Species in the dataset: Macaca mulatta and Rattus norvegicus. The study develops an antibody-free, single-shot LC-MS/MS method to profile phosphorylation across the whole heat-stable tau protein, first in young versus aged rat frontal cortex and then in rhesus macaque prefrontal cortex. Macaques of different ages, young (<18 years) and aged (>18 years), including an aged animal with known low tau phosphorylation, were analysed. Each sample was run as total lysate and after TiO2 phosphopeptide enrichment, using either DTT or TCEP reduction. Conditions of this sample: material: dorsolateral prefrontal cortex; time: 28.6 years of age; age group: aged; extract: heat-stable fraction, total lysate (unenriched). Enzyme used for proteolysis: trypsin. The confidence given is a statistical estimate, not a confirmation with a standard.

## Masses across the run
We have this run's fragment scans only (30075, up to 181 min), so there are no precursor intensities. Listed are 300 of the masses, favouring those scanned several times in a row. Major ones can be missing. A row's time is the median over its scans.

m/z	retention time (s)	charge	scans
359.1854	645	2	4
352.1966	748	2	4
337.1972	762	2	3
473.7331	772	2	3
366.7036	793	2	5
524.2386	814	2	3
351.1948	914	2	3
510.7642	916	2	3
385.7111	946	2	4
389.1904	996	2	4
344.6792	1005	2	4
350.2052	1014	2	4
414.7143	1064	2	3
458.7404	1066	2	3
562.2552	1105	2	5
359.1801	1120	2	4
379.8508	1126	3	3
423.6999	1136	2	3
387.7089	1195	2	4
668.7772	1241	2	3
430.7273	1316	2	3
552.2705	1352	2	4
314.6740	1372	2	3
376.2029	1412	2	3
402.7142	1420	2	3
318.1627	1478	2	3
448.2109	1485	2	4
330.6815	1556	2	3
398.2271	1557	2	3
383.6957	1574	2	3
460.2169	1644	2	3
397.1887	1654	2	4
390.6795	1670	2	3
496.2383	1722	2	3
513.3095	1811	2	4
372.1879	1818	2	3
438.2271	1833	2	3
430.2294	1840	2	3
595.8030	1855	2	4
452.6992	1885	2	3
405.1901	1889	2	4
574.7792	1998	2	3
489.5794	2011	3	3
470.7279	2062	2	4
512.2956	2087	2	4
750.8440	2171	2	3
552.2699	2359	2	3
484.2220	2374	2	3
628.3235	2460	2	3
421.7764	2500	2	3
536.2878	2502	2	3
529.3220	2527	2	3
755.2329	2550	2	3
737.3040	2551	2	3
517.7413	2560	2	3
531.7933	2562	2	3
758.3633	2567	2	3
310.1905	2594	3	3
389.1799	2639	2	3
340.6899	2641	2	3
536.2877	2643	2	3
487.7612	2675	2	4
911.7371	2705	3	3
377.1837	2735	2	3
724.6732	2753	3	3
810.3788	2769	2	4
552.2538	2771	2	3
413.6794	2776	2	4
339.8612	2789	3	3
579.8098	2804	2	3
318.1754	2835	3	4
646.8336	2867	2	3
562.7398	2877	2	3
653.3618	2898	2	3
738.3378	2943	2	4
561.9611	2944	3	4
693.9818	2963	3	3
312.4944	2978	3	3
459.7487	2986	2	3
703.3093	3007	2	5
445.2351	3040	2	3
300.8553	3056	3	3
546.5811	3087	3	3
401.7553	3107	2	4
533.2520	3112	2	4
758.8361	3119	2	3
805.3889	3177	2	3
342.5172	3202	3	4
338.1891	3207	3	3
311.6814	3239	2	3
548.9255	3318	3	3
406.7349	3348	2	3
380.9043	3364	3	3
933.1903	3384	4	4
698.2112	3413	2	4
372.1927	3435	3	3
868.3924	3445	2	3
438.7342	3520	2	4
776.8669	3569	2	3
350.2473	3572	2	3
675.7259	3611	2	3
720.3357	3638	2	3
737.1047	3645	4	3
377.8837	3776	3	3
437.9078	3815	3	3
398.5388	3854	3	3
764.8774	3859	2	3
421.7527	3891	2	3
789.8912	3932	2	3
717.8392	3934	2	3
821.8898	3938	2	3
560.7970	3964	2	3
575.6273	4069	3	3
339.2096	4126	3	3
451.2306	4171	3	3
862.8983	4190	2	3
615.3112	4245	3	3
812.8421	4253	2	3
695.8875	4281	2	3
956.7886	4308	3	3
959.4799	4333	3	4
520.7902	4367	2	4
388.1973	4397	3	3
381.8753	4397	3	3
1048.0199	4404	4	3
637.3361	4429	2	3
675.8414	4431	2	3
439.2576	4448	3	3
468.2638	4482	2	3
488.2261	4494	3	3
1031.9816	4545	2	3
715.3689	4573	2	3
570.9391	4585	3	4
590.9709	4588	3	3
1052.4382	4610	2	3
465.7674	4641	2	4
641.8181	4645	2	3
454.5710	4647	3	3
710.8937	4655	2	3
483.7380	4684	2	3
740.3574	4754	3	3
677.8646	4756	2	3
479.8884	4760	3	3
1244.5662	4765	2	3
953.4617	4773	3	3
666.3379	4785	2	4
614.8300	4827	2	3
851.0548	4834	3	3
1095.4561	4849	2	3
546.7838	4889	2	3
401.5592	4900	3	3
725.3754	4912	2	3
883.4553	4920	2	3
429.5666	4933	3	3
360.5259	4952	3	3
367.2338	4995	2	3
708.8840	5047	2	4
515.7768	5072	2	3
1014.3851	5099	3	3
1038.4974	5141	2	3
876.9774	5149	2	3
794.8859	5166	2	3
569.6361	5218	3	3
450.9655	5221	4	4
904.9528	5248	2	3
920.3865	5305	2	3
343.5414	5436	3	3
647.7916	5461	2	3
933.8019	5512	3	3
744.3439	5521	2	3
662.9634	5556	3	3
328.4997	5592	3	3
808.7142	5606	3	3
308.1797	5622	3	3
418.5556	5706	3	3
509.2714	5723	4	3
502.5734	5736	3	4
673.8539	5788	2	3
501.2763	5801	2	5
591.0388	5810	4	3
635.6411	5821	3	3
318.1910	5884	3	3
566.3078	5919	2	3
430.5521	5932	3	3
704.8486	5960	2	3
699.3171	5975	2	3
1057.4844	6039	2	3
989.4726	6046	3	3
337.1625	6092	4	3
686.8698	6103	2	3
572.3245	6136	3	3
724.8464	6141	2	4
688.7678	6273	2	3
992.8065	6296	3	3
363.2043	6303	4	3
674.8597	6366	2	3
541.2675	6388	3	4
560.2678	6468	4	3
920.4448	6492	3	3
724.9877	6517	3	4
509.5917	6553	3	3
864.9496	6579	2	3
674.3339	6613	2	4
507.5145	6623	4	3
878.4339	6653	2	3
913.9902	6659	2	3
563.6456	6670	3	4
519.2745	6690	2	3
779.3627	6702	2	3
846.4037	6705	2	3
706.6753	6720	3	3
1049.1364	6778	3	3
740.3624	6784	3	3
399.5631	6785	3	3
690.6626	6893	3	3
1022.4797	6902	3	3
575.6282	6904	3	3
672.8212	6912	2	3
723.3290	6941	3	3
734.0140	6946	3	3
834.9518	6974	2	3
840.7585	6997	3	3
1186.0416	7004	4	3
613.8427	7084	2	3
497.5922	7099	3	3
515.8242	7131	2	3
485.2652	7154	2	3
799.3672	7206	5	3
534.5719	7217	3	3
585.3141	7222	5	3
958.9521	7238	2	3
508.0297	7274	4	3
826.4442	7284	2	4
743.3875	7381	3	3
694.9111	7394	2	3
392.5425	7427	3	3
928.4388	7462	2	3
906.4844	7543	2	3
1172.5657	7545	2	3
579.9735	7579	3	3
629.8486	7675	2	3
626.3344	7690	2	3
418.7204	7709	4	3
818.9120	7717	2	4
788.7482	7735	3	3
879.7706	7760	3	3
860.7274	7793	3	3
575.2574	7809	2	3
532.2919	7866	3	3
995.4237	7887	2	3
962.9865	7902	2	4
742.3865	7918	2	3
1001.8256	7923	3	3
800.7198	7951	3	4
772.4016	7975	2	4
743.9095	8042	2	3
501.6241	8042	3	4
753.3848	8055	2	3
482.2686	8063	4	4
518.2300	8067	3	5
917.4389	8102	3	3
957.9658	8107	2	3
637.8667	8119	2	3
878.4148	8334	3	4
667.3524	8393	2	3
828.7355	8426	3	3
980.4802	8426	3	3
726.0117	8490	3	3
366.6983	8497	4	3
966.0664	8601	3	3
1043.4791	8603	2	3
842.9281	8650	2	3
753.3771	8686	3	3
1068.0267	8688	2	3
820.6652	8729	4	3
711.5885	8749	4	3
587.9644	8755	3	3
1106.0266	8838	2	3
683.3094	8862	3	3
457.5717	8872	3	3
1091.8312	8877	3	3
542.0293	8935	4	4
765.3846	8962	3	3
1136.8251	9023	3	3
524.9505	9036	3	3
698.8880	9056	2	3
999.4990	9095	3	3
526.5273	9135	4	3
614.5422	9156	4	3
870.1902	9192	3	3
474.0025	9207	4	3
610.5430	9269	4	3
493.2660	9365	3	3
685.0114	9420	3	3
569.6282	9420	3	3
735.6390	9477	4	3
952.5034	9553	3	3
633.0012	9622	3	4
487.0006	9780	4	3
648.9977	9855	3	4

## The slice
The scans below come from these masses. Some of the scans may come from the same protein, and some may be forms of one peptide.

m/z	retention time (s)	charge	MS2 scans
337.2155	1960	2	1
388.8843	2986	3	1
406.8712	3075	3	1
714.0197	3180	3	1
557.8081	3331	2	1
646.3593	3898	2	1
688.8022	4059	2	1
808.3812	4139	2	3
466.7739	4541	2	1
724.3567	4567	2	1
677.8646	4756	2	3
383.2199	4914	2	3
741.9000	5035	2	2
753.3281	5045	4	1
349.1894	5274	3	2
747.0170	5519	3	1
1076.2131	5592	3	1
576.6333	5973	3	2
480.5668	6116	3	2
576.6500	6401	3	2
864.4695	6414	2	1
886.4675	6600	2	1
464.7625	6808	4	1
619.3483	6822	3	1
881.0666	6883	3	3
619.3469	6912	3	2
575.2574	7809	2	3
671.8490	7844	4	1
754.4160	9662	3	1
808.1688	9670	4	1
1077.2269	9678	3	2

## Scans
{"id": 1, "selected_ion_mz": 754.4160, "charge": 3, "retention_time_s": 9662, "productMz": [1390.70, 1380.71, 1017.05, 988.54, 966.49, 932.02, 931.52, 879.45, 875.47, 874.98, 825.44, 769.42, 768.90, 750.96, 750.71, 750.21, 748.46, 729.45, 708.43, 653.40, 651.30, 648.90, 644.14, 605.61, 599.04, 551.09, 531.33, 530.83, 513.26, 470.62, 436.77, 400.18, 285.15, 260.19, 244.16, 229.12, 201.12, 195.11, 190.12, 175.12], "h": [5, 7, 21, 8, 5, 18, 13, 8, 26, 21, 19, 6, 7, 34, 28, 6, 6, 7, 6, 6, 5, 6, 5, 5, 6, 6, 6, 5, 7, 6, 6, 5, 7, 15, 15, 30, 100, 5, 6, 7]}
Putative peptide: DLGNLVLRPFGLSTENFQIK
Probability correct: 0.99
Peaks accounted for:
201.12 → a2
229.12 → b2
260.19 → y2
285.15 → internal LGN
400.18 → b4
513.26 → b5
768.90 → y13(2+)
825.44 → y14(2+)
874.98 → y15(2+)
879.45 → y7
931.52 → y16(2+)
966.49 → y8
988.54 → y17(2+)
1017.05 → y18(2+)
1380.71 → y12

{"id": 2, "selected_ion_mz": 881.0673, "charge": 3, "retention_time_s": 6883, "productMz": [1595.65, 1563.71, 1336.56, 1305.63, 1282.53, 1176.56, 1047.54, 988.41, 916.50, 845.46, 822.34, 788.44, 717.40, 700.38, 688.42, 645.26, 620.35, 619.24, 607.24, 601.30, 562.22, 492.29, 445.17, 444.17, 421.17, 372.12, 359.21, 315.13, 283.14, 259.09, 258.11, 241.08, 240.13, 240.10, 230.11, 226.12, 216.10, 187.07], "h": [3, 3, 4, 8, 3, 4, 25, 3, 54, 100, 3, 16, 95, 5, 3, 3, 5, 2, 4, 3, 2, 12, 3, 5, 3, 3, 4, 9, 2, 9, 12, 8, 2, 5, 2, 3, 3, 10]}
Putative peptide: GEQEYSQQKEEEEMAGAPQGLFR
Probability correct: 0.99
Peaks accounted for:
187.07 → b2
216.10 → internal SQ
226.12 → internal PQ
230.11 → internal EQ-CO
240.10 → internal EQ-H2O
241.08 → internal EE-H2O
258.11 → internal EQ
259.09 → internal EE
283.14 → internal PQG
315.13 → b3
359.21 → y6(2+)
421.17 → internal QEY
444.17 → b4
492.29 → y4
607.24 → b5
620.35 → y5
700.38 → y6-NH3
717.40 → y6
788.44 → y7
822.34 → b7
845.46 → y8
916.50 → y9
1047.54 → y10
1305.63 → y12
1336.56 → b11
1563.71 → y14

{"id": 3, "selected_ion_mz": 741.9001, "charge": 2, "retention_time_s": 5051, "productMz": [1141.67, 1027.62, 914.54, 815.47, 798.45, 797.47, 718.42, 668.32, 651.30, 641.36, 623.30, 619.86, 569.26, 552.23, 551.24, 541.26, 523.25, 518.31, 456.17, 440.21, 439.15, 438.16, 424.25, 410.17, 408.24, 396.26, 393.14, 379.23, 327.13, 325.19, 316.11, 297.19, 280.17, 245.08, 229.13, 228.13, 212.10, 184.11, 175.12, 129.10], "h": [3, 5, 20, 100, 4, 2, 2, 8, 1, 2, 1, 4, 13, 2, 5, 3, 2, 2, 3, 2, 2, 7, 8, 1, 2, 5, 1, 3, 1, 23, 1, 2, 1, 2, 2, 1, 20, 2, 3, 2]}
Putative peptide: EDPNLVPSITNKR
Probability correct: 0.99
Peaks accounted for:
175.12 → y1
184.11 → internal PN-CO
212.10 → internal PN
228.13 → internal NL
245.08 → b2
325.19 → internal PNL
327.13 → internal DPN
408.24 → y7(2+)
424.25 → internal PNLV
438.16 → b4-H2O
439.15 → b4-NH3
440.21 → internal DPNL
456.17 → b4
518.31 → y4
541.26 → a5
551.24 → b5-H2O
552.23 → b5-NH3
569.26 → b5
619.86 → y11(2+)
641.36 → internal PSITNK
651.30 → b6-NH3
668.32 → b6
718.42 → y6
798.45 → y7-NH3
815.47 → y7
914.54 → y8
1027.62 → y9
1141.67 → y10

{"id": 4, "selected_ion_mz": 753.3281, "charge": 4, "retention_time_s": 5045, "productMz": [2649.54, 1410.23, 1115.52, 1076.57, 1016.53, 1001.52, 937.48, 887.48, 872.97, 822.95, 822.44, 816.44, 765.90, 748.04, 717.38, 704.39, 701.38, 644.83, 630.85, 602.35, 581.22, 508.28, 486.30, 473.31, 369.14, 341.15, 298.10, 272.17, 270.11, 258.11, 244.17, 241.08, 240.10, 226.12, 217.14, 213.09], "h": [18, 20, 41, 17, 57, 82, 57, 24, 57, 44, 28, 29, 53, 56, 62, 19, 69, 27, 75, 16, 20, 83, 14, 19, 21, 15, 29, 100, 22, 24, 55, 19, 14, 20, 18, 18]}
Putative peptide: no peptide assigned

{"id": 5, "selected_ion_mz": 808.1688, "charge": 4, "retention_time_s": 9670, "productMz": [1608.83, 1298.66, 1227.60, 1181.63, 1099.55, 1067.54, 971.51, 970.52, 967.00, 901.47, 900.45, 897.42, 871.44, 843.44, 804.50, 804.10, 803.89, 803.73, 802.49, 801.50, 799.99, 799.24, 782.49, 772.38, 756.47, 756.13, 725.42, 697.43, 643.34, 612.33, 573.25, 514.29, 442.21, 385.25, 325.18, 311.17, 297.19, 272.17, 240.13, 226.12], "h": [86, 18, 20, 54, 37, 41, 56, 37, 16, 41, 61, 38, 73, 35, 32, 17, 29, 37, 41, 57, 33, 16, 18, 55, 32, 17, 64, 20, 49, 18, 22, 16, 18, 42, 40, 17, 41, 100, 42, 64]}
Putative peptide: IQDVGLVPMGGVMPGAVPAAAAQEVVEEEIPR
Probability correct: 0.90
Peaks accounted for:
226.12 → internal PGA
240.13 → internal PAA
272.17 → y2
311.17 → internal PAAA
325.18 → internal PGAV
385.25 → y3
442.21 → internal PMGGV
514.29 → y4
573.25 → internal PMGGVM
643.34 → y5
697.43 → a7
725.42 → b7
772.38 → y6
871.44 → y7
967.00 → y19(2+)
970.52 → y8
1067.54 → b11
1099.55 → y9
1227.60 → y10
1298.66 → y11
1608.83 → y15

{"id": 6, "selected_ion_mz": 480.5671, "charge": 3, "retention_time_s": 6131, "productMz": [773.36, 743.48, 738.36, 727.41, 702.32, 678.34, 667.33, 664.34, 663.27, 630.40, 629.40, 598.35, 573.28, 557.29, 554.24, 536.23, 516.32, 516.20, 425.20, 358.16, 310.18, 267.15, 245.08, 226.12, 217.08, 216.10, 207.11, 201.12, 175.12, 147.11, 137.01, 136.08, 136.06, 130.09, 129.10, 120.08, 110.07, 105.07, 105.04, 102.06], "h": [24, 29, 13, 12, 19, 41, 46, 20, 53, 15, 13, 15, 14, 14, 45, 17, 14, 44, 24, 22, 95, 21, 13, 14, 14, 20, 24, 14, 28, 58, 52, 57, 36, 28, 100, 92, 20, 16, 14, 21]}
Putative peptide: TDKLDEALEDYK
Probability correct: 0.99
Peaks accounted for:
102.06 → immonium E
129.10 → y1-H2O
130.09 → y1-NH3
136.08 → immonium Y
147.11 → y1
217.08 → b2
310.18 → y2
358.16 → internal LDE
425.20 → y3
536.23 → y4-H2O
554.24 → y4
573.28 → b5
667.33 → y5
702.32 → b6
738.36 → y6
773.36 → b7

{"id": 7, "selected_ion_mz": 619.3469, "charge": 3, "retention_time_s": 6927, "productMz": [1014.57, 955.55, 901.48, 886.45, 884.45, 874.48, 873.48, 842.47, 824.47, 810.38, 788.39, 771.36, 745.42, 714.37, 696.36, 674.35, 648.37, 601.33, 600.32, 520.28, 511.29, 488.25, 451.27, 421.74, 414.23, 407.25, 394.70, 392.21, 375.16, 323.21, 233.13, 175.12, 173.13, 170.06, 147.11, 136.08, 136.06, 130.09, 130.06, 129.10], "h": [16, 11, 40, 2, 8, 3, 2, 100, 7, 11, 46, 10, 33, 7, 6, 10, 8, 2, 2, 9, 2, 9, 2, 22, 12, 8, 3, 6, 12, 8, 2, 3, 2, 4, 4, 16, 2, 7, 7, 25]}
Putative peptide: KGLDPYNILPPKGASGTK
Probability correct: 0.99
Peaks accounted for:
129.10 → y1-H2O
130.09 → y1-NH3
136.08 → immonium Y
147.11 → y1
323.21 → internal PPK
375.16 → internal PYN
392.21 → y4
394.70 → b7(2+)
414.23 → b4
421.74 → y9(2+)
451.27 → internal PPKGA
488.25 → internal PYNI
511.29 → b5
520.28 → y6
601.33 → internal PYNIL
648.37 → y7
674.35 → b6
745.42 → y8
771.36 → b7-NH3
788.39 → b7
824.47 → y9-H2O
842.47 → y9
873.48 → a8
874.48 → a8 isotope
884.45 → b8-NH3
901.48 → b8
955.55 → y10

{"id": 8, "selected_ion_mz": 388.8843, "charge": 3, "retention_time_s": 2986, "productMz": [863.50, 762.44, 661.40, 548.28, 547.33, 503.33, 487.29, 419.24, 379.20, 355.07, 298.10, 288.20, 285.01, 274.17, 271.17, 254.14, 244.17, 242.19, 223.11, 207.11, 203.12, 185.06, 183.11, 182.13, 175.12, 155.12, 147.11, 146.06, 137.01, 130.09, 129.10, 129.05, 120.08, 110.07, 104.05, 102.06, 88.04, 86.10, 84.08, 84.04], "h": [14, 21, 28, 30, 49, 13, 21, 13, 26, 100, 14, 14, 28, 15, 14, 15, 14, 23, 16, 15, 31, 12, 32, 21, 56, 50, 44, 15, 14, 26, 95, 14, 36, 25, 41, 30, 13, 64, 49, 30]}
Putative peptide: VMATTSASLKR
Probability correct: 0.98
Peaks accounted for:
84.08 → immonium K-NH3
86.10 → immonium L/I
104.05 → immonium M
175.12 → y1
203.12 → a2
503.33 → y4
661.40 → y6
762.44 → y7
863.50 → y8

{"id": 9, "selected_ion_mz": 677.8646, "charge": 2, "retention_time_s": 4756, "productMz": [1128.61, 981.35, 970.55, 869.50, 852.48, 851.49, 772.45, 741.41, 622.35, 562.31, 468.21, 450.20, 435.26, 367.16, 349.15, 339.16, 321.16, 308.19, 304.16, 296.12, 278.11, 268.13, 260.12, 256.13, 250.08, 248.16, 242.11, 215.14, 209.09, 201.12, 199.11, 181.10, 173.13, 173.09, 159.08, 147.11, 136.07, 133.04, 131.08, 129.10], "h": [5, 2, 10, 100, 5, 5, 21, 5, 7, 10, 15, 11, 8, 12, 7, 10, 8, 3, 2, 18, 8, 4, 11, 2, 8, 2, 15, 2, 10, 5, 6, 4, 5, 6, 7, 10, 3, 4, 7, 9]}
Putative peptide: EPSATPPISNLTK
Probability correct: 0.99
Peaks accounted for:
129.10 → y1-H2O
131.08 → internal SA-CO
147.11 → y1
159.08 → internal SA
173.09 → internal AT
173.13 → internal IS-CO
199.11 → a2
201.12 → internal IS
209.09 → b2-H2O
215.14 → internal LT
242.11 → internal SAT-H2O
248.16 → y2
256.13 → internal PSA
260.12 → internal SAT
296.12 → b3-H2O
308.19 → internal PPI
367.16 → b4-H2O
435.26 → y8(2+)
468.21 → b5-H2O
562.31 → y5
622.35 → internal PPISNL
772.45 → y7
851.49 → y8-H2O
852.48 → y8-NH3
869.50 → y8
970.55 → y9
1128.61 → y11

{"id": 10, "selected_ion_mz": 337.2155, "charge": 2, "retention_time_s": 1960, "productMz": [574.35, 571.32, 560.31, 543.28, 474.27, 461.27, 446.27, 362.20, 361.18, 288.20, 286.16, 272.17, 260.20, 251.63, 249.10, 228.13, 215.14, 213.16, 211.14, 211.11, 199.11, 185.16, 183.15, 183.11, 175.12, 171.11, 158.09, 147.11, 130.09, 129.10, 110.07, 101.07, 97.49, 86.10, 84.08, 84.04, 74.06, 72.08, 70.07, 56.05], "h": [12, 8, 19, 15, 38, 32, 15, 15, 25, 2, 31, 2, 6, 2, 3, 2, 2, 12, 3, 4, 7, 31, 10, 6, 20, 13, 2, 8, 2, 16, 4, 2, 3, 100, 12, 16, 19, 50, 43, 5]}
Putative peptide: VLVGGTK
Probability correct: 0.95
Peaks accounted for:
72.08 → immonium V
74.06 → immonium T
84.08 → immonium K-NH3
86.10 → immonium L/I
129.10 → y1-H2O
130.09 → y1-NH3
147.11 → y1
185.16 → a2
213.16 → b2
362.20 → y4
461.27 → y5
574.35 → y6

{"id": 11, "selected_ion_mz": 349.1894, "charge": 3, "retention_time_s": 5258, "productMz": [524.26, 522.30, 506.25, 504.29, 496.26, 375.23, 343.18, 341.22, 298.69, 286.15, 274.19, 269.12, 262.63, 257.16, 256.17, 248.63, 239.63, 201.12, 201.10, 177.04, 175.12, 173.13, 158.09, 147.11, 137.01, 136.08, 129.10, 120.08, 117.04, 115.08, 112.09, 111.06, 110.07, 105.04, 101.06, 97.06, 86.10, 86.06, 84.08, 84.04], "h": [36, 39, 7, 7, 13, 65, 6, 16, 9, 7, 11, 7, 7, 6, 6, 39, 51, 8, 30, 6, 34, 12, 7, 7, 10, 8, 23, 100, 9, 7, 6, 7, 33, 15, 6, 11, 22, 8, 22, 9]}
Putative peptide: ERTHFTVR
Probability correct: 0.99
Peaks accounted for:
84.04 → immonium E-H2O
110.07 → immonium H
112.09 → immonium R-NH3
120.08 → immonium F
158.09 → y1-NH3
173.13 → internal TV-CO
175.12 → y1
201.12 → internal TV
257.16 → y2-NH3
262.63 → b4(2+)
269.12 → b2-NH3
274.19 → y2
286.15 → b2
375.23 → y3
496.26 → a4
504.29 → y4-H2O
506.25 → b4-H2O
522.30 → y4
524.26 → b4

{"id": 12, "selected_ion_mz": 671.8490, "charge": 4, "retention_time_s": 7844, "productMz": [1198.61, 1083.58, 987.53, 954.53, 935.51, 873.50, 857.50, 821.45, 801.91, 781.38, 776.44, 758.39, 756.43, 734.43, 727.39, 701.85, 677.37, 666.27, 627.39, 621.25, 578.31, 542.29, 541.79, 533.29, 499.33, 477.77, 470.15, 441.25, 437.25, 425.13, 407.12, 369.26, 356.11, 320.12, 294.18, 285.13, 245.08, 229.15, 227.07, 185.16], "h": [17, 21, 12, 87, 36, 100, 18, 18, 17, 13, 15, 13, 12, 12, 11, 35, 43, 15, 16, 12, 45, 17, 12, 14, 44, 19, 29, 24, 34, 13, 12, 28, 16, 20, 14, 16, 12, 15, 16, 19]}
Putative peptide: VLRPPGGGSNFSLGFDEPTEQPVRK
Probability correct: 0.99
Peaks accounted for:
185.16 → a2
227.07 → internal DE-H2O
245.08 → internal DE
320.12 → internal GFD
369.26 → b3
477.77 → y8(2+)
499.33 → y4
541.79 → b11(2+)
542.29 → y9(2+)
627.39 → y5
701.85 → y12(2+)
734.43 → b8
756.43 → y6
758.39 → y13(2+)
801.91 → y14(2+)
821.45 → b9
935.51 → b10
954.53 → y8
1083.58 → y9
1198.61 → y10

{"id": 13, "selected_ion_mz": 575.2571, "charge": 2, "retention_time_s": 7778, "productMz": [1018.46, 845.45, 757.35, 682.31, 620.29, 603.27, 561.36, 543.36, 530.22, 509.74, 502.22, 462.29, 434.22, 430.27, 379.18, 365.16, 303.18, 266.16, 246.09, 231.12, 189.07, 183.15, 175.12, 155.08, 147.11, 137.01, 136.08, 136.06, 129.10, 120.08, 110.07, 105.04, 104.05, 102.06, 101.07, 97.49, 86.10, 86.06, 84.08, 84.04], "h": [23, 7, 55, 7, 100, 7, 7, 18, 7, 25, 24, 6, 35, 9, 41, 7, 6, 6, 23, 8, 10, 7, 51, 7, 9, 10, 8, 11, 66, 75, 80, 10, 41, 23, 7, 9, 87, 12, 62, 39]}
Putative peptide: MGGFHWMQR
Probability correct: 0.99
Peaks accounted for:
84.04 → immonium Q-NH3
101.07 → immonium Q
104.05 → immonium M
110.07 → immonium H
120.08 → immonium F
175.12 → y1
189.07 → b2
246.09 → b3
303.18 → y2
379.18 → y5(2+)
434.22 → y3
502.22 → a5
509.74 → y8(2+)
530.22 → b5
603.27 → y4-NH3
620.29 → y4
757.35 → y5
1018.46 → y8

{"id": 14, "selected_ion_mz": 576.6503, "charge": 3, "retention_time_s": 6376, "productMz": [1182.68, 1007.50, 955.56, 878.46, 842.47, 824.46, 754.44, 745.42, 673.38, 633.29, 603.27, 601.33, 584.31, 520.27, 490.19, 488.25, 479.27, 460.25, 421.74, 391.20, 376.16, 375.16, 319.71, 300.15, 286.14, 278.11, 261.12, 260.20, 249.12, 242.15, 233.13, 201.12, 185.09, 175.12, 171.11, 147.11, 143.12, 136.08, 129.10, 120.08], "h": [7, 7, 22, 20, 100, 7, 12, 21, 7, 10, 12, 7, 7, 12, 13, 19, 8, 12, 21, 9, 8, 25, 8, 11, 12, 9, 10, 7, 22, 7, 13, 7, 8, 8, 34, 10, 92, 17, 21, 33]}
Relative to scan 7, the neutral mass is about 128.09 Da lighter. Recurring here: scan 7's y1, y6, y8, y9, y9(2+) and y10. Shifted by that mass: that scan's b4 to 286.14 (b3 here).
Putative peptide: GLDPYNILPPKGASGTK
Probability correct: 0.99
Peaks accounted for:
129.10 → y1-H2O
136.08 → immonium Y
143.12 → a2
147.11 → y1
171.11 → b2
233.13 → internal PY-CO
261.12 → internal PY
278.11 → internal YN
286.14 → b3
375.16 → internal PYN
391.20 → internal YNI
421.74 → y9(2+)
488.25 → internal PYNI
490.19 → internal DPYN
520.27 → y6
601.33 → internal PYNIL
673.38 → y13(2+)
745.42 → y8
824.46 → y9-H2O
842.47 → y9
955.56 → y10
1182.68 → y12

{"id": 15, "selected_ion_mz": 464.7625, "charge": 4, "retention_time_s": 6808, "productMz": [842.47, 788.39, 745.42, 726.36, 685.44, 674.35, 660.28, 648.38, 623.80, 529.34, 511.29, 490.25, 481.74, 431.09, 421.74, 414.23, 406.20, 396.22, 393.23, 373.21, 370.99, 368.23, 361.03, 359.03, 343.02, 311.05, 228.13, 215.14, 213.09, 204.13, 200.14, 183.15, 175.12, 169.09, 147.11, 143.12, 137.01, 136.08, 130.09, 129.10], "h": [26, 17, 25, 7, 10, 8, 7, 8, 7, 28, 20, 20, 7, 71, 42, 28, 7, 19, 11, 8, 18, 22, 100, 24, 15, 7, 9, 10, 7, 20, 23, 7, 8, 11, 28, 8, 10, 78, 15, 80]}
The same neutral mass as scan 7, in a different charge state, but 2 min earlier. Recurring here: that scan's b4, b5, b6, b7, y1, y8, y9 and y9(2+).
Putative peptide: KGLDPYNILPPKGASGTK
Probability correct: 0.90
Peaks accounted for:
129.10 → y1-H2O
130.09 → y1-NH3
136.08 → immonium Y
147.11 → y1
373.21 → y8(2+)
396.22 → b4-H2O
414.23 → b4
421.74 → y9(2+)
511.29 → b5
674.35 → b6
745.42 → y8
788.39 → b7
842.47 → y9

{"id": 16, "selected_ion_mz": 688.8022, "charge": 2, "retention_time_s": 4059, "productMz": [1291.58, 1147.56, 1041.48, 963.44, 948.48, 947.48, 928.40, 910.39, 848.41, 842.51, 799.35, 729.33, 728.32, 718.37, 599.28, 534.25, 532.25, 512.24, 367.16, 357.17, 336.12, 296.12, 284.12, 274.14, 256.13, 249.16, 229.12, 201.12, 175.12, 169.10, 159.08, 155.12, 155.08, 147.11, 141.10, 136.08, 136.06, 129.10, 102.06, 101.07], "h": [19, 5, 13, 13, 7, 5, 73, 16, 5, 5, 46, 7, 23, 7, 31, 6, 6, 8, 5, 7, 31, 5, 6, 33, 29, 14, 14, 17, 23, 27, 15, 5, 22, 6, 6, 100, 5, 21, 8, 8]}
Putative peptide: GDYIEAESSYSR
Probability correct: 0.99
Peaks accounted for:
102.06 → immonium E
136.08 → immonium Y
175.12 → y1
336.12 → b3
512.24 → y4
599.28 → y5
728.32 → y6
799.35 → y7
910.39 → y8-H2O
928.40 → y8
1041.48 → y9

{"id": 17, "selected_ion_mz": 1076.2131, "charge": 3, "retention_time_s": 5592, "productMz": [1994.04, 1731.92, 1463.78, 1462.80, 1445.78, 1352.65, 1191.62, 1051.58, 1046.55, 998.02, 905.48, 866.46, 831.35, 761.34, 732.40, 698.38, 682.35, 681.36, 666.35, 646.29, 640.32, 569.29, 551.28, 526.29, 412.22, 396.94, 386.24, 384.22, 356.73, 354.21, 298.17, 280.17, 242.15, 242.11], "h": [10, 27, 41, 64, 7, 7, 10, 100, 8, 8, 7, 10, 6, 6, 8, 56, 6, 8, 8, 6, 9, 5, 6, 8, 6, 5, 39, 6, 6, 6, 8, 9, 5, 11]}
Putative peptide: ATSPLSTSTASMVSSSPATPSNIPQKPSQPAAK
Probability correct: 0.60
Peaks accounted for:
242.11 → b3-H2O
280.17 → internal SPL-H2O
298.17 → internal SPL
354.21 → internal PQK
386.24 → y4
526.29 → y10(2+)
640.32 → b7-H2O
666.35 → internal PQKPSQ
681.36 → y7-NH3
698.38 → y7
866.46 → y17(2+)
1046.55 → y21(2+)
1051.58 → y10
1445.78 → y14-NH3
1462.80 → y14
1731.92 → y17

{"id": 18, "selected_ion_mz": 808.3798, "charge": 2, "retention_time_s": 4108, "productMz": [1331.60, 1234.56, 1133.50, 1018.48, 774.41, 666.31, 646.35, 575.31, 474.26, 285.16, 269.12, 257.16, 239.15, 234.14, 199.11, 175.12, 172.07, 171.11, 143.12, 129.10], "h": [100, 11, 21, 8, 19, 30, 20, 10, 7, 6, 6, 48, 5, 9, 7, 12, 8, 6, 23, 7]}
Putative peptide: GGGIPTDDEQATGLER
Probability correct: 0.99
Peaks accounted for:
143.12 → internal GI-CO
171.11 → internal GI
172.07 → b3
175.12 → y1
199.11 → internal PT
257.16 → a4
285.16 → b4
474.26 → y4
575.31 → y5
646.35 → y6
666.31 → y12(2+)
774.41 → y7
1018.48 → y9
1133.50 → y10
1234.56 → y11
1331.60 → y12

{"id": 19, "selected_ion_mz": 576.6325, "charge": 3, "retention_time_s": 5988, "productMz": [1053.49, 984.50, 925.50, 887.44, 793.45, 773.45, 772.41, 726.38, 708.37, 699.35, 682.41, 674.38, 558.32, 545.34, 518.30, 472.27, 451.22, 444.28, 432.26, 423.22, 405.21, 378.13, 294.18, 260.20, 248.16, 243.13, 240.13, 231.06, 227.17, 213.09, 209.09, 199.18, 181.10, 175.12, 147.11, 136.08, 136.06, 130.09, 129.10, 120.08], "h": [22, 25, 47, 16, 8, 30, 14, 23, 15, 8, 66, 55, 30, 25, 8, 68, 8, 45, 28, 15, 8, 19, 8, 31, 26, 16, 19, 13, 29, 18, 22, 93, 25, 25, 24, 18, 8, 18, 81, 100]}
Putative peptide: EPLEKFPDDVNPVTK
Probability correct: 0.99
Peaks accounted for:
120.08 → immonium F
129.10 → y1-H2O
130.09 → y1-NH3
147.11 → y1
209.09 → b2-H2O
248.16 → y2
405.21 → internal EKF
444.28 → y4
451.22 → b4-H2O
518.30 → internal LEKF
558.32 → y5
726.38 → b6-H2O
772.41 → y7
887.44 → y8
984.50 → y9
1053.49 → b9-H2O

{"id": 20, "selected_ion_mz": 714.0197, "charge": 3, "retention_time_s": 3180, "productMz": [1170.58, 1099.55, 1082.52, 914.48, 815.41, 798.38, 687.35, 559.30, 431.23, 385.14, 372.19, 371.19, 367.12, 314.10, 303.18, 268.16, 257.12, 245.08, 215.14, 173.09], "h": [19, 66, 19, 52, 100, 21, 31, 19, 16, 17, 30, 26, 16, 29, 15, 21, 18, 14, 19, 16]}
Putative peptide: EDSAPVATGAAAGQVQQQQQR
Probability correct: 0.90
Peaks accounted for:
173.09 → internal AT
245.08 → b2
257.12 → internal QQ
268.16 → internal APV
303.18 → y2
314.10 → b3-H2O
385.14 → b4-H2O
431.23 → y3
559.30 → y4
687.35 → y5
798.38 → y6-NH3
815.41 → y6
914.48 → y7
1082.52 → y9-NH3
1099.55 → y9
1170.58 → y10

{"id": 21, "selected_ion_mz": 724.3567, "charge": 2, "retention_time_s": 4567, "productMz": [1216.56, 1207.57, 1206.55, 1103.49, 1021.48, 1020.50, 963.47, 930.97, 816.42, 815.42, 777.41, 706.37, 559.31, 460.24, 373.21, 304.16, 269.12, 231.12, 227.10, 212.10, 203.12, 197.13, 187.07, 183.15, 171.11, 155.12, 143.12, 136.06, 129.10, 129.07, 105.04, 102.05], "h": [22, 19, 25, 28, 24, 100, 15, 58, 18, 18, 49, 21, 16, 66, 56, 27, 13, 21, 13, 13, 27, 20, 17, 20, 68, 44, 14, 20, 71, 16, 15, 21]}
Putative peptide: LGAGEGGEAFVSPEK
Probability correct: 0.99
Peaks accounted for:
102.05 → immonium E
129.07 → internal GA
129.10 → y1-H2O
143.12 → a2
171.11 → b2
187.07 → internal GE
227.10 → internal PE
373.21 → y3
460.24 → y4
559.31 → y5
706.37 → y6
777.41 → y7
963.47 → y9
1020.50 → y10
1206.55 → y12

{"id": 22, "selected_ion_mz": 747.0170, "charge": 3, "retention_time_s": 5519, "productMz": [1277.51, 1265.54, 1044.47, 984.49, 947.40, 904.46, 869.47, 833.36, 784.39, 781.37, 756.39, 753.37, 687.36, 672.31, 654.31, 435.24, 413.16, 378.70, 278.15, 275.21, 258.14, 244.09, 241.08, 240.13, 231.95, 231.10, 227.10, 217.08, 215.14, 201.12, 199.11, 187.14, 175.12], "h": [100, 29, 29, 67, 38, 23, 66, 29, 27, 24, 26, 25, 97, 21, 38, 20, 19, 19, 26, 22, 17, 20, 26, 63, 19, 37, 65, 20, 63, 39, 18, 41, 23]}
Putative peptide: no confident match

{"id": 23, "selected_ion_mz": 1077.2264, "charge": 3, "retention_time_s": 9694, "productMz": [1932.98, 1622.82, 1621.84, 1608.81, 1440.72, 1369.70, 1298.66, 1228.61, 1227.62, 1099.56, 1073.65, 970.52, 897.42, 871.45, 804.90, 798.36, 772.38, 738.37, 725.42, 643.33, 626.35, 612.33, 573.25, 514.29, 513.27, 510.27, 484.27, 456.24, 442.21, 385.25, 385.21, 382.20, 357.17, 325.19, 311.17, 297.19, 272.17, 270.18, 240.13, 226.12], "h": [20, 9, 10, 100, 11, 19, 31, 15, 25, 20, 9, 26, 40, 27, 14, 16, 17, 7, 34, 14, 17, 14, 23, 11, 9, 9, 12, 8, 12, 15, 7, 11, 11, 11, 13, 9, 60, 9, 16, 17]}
Same neutral mass as scan 5, in a different charge state and at about the same time. Recurring here: scan 5's y5, y6, y7, y8, y9, y10, y11 and y15.
Putative peptide: IQDVGLVPMGGVMPGAVPAAAAQEVVEEEIPR
Probability correct: 0.99
Peaks accounted for:
226.12 → internal PGA
240.13 → internal PAA
270.18 → internal VGL
272.17 → y2
311.17 → internal PAAA
325.19 → internal PGAV
357.17 → b3
382.20 → internal PAAAA
385.21 → internal DVGL
385.25 → y3
442.21 → internal PMGGV
456.24 → b4
510.27 → internal PAAAAQ
513.27 → b5
514.29 → y4
573.25 → internal PMGGVM
626.35 → b6
643.33 → y5
725.42 → b7
772.38 → y6
804.90 → y15(2+)
871.45 → y7
970.52 → y8
1099.56 → y9
1227.62 → y10
1298.66 → y11
1369.70 → y12
1440.72 → y13
1608.81 → y15
1621.84 → b17
1932.98 → y19

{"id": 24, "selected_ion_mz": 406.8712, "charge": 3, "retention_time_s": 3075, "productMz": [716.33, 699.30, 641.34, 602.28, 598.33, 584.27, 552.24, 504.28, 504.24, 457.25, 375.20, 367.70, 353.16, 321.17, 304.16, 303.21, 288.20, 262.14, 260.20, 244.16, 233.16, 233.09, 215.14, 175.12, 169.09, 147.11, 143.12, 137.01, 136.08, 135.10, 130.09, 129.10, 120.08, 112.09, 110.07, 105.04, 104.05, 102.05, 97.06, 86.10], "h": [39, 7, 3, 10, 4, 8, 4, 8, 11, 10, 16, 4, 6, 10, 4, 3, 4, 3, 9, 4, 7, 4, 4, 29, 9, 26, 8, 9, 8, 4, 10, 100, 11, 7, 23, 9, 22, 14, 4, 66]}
Putative peptide: KGGEETLEAER
Probability correct: 0.98
Peaks accounted for:
86.10 → immonium L/I
102.05 → immonium E
112.09 → immonium R-NH3
175.12 → y1
304.16 → y2
375.20 → y3
504.24 → y4
584.27 → b6-H2O
602.28 → b6

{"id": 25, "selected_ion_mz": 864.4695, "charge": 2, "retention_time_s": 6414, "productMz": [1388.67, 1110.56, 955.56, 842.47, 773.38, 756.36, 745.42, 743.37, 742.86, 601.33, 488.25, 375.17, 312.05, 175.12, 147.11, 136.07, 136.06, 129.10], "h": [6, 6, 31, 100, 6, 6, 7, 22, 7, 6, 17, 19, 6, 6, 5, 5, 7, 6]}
Same neutral mass as scan 14, at another charge. Recurring here: scan 14's y1, y8, y9 and y10.
Putative peptide: GLDPYNILPPKGASGTK
Probability correct: 0.90
Peaks accounted for:
129.10 → y1-H2O
136.07 → immonium Y
147.11 → y1
375.17 → internal PYN
488.25 → internal PYNI
601.33 → internal PYNIL
745.42 → y8
756.36 → b7-NH3
773.38 → b7
842.47 → y9
955.56 → y10

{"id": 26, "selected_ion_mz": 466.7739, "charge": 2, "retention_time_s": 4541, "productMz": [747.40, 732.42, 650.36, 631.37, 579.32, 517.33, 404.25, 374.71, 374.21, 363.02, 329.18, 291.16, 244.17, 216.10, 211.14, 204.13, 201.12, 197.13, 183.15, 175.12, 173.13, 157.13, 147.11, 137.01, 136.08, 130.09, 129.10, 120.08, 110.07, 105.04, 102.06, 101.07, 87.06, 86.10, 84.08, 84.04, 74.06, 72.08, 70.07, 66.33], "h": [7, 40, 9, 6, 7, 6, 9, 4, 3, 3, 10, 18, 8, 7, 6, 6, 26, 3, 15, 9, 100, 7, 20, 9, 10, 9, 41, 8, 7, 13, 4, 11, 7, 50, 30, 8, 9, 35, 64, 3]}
Putative peptide: TVTNLLSGK
Probability correct: 0.99
Peaks accounted for:
72.08 → immonium V
74.06 → a1
84.08 → immonium K-NH3
86.10 → immonium L/I
87.06 → immonium N
129.10 → y1-H2O
130.09 → y1-NH3
147.11 → y1
173.13 → a2
201.12 → b2
204.13 → y2
216.10 → internal TN
291.16 → y3
329.18 → internal TNL
404.25 → y4
517.33 → y5
631.37 → y6
732.42 → y7

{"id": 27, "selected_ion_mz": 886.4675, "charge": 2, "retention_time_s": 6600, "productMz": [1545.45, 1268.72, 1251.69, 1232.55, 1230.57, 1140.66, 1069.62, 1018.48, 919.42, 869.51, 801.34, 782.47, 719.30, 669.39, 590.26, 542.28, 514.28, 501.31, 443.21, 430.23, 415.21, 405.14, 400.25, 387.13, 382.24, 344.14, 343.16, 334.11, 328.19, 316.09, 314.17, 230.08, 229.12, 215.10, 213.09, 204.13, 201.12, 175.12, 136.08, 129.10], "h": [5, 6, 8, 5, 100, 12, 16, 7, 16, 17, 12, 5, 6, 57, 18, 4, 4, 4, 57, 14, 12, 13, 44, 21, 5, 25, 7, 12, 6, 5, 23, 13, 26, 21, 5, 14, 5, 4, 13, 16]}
Putative peptide: MDSAVQASLSLPATPVGK
Probability correct: 0.99
Peaks accounted for:
129.10 → y1-H2O
204.13 → y2
316.09 → b3-H2O
334.11 → b3
382.24 → y4-H2O
387.13 → b4-H2O
400.25 → y4
405.14 → b4
501.31 → y5
669.39 → y7
782.47 → y8
869.51 → y9
1069.62 → y11
1140.66 → y12
1251.69 → y13-NH3
1268.72 → y13
Another precursor seems to contribute: VDVEVPDVSLEC[+57.0215]PEGK, 2+, precursor 886.43. Ions: b2 215.10, b3 314.17, y4 430.23, b4 443.21, b5 542.28, y5 590.26, y6 719.30, y8 919.42, y9 1018.48, y11 1230.57

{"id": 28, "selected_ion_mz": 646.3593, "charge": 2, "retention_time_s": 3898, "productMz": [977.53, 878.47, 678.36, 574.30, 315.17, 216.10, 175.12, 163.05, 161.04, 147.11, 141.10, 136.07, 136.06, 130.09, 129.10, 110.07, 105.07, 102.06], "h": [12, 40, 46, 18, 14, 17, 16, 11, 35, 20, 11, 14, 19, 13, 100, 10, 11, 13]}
Putative peptide: TNVVTVPTAHPR
Probability correct: 0.90
Peaks accounted for:
110.07 → immonium H
175.12 → y1
216.10 → b2
315.17 → b3
678.36 → y6
878.47 → y8
977.53 → y9

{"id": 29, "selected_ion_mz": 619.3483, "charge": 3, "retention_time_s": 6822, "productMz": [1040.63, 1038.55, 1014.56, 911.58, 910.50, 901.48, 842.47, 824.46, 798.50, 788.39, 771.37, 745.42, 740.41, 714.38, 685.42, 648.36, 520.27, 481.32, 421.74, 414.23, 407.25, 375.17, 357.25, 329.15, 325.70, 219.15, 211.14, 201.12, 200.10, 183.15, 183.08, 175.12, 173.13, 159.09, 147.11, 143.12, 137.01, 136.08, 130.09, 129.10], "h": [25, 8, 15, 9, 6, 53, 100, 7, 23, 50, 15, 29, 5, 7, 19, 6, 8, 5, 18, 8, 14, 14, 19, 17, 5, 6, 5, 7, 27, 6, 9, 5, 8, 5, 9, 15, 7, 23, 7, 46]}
The same neutral mass as scan 15, at another charge and at about the same time. Shared peaks include that scan's b4, b7, y1, y8, y9 and y9(2+).
Putative peptide: KGLDPYNILPPKGASGTK
Probability correct: 0.90
Peaks accounted for:
129.10 → y1-H2O
130.09 → y1-NH3
136.08 → immonium Y
147.11 → y1
183.15 → internal LP-CO
211.14 → internal LP
375.17 → internal PYN
414.23 → b4
421.74 → y9(2+)
520.27 → y6
648.36 → y7
745.42 → y8
771.37 → b7-NH3
788.39 → b7
824.46 → y9-H2O
842.47 → y9
901.48 → b8
1014.56 → b9

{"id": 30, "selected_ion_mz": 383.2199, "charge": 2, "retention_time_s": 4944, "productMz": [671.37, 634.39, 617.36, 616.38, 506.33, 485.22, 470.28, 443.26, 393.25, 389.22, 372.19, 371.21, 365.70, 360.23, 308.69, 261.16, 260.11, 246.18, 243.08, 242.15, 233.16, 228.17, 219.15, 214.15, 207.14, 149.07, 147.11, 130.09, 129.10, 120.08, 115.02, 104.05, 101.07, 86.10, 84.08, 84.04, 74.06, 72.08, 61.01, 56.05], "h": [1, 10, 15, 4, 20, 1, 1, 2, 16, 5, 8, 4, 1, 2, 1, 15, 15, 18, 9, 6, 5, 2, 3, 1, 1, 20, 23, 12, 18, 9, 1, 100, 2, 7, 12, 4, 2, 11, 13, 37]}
Putative peptide: not identified

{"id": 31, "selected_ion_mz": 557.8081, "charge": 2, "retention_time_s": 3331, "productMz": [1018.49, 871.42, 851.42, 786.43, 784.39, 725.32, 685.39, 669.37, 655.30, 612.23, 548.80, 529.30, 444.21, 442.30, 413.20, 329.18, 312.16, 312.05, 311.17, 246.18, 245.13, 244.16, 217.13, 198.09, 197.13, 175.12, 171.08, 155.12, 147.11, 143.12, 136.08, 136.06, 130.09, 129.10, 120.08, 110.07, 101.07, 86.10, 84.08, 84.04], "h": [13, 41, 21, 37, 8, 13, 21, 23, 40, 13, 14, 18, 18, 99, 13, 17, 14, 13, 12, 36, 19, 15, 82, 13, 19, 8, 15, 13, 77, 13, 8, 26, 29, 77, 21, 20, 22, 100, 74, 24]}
Putative peptide: QSLTQDPVVK
Probability correct: 0.99
Peaks accounted for:
84.04 → immonium Q-NH3
84.08 → immonium K-NH3
86.10 → immonium L/I
101.07 → a1
129.10 → y1-H2O
130.09 → y1-NH3
147.11 → y1
197.13 → internal PV
198.09 → b2-H2O
246.18 → y2
311.17 → b3-H2O
312.16 → b3-NH3
329.18 → b3
413.20 → b4-NH3
442.30 → y4
548.80 → prec-H2O(2+)
655.30 → b6-H2O
685.39 → y6
786.43 → y7
851.42 → b8-H2O

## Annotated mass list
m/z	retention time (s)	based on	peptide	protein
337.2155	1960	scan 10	VLVGGTK	CAP-Gly domain-containing protein (G7N627) (or a close relative)
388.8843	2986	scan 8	VMATTSASLKR	CAP-Gly domain-containing protein (G7N627)
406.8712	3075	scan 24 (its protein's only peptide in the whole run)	KGGEETLEAER	PALM3 (rests on one peptide)
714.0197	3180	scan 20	EDSAPVATGAAAGQVQQQQQR	a variant or close relative of PPP1R14C
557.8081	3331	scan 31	QSLTQDPVVK	HSPA4L
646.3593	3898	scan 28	TNVVTVPTAHPR	TCOF1
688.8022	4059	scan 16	GDYIEAESSYSR	TTC1
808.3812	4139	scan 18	GGGIPTDDEQATGLER	Cytochrome c oxidase subunit 5B, mitochondrial (A0A5F8A157)
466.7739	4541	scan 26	TVTNLLSGK	TCOF1
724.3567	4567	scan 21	LGAGEGGEAFVSPEK	TCOF1
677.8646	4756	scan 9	EPSATPPISNLTK	CAP-Gly domain-containing protein (G7N627)
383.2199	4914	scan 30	unassigned	-
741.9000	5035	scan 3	EDPNLVPSITNKR	Cytochrome c oxidase subunit 5B, mitochondrial (A0A5F8A157)
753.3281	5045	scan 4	unassigned	-
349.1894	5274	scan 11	ERTHFTVR	SLC25A10
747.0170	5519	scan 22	unassigned	-
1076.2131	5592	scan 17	ATSPLSTSTASMVSSSPATPSNIPQKPSQPAAK (uncertain)	CAP-Gly domain-containing protein (G7N627), if the peptide is right
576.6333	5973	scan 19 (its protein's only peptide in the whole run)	EPLEKFPDDVNPVTK	SDHAF4 (rests on one peptide)
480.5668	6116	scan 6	TDKLDEALEDYK	TTC1
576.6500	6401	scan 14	GLDPYNILPPKGASGTK	Cytochrome c oxidase subunit 5B, mitochondrial (A0A5F8A157)
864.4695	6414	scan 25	GLDPYNILPPKGASGTK	Cytochrome c oxidase subunit 5B, mitochondrial (A0A5F8A157)
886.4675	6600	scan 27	MDSAVQASLSLPATPVGK	NDEL1
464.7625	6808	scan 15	KGLDPYNILPPKGASGTK	Cytochrome c oxidase subunit 5B, mitochondrial (A0A5F8A157)
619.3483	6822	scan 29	KGLDPYNILPPKGASGTK	Cytochrome c oxidase subunit 5B, mitochondrial (A0A5F8A157)
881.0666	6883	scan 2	GEQEYSQQKEEEEMAGAPQGLFR	CHGA
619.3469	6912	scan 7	KGLDPYNILPPKGASGTK	Cytochrome c oxidase subunit 5B, mitochondrial (A0A5F8A157)
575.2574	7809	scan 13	MGGFHWMQR	TCEAL5
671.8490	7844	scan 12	VLRPPGGGSNFSLGFDEPTEQPVRK	Jupiter microtubule associated homolog 1 (G7NGP0)
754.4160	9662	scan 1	DLGNLVLRPFGLSTENFQIK	TTC1
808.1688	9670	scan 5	IQDVGLVPMGGVMPGAVPAAAAQEVVEEEIPR	SLC25A10
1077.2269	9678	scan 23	IQDVGLVPMGGVMPGAVPAAAAQEVVEEEIPR	SLC25A10

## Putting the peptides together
- Scans 1, 6 and 16: 3 peptides of Tetratricopeptide repeat protein 1 (TTC1, A0A1D5QJN7). These scans cover residues 130-141, 202-213 and 253-272 of its 302 residues.
- Scans 3, 7, 14, 15, 18, 25 and 29: 4 peptides of Cytochrome c oxidase subunit 5B, mitochondrial (LOC707227, A0A5F8A157). These scans cover residues 87-102 and 110-140 of its 182 residues.
- Scans 5, 11 and 23: 2 peptides of Mitochondrial dicarboxylate carrier (SLC25A10, F7H0R4). These scans cover residues 92-123 and 126-133 of its 442 residues.
- Scans 8, 9 and 10: 3 peptides of CAP-Gly domain-containing protein (EGK_04303, G7N627). These scans cover residues 178-190, 218-224 and 299-309 of its 1438 residues. 1 of the peptides could also come from a close relative. Scan 17 may belong here too.
- Scans 21, 26 and 28: 3 peptides of Treacle ribosome biogenesis factor 1 (TCOF1, A0A5F8AIZ1). These scans cover residues 147-155, 1221-1232 and 1570-1584 of its 1652 residues.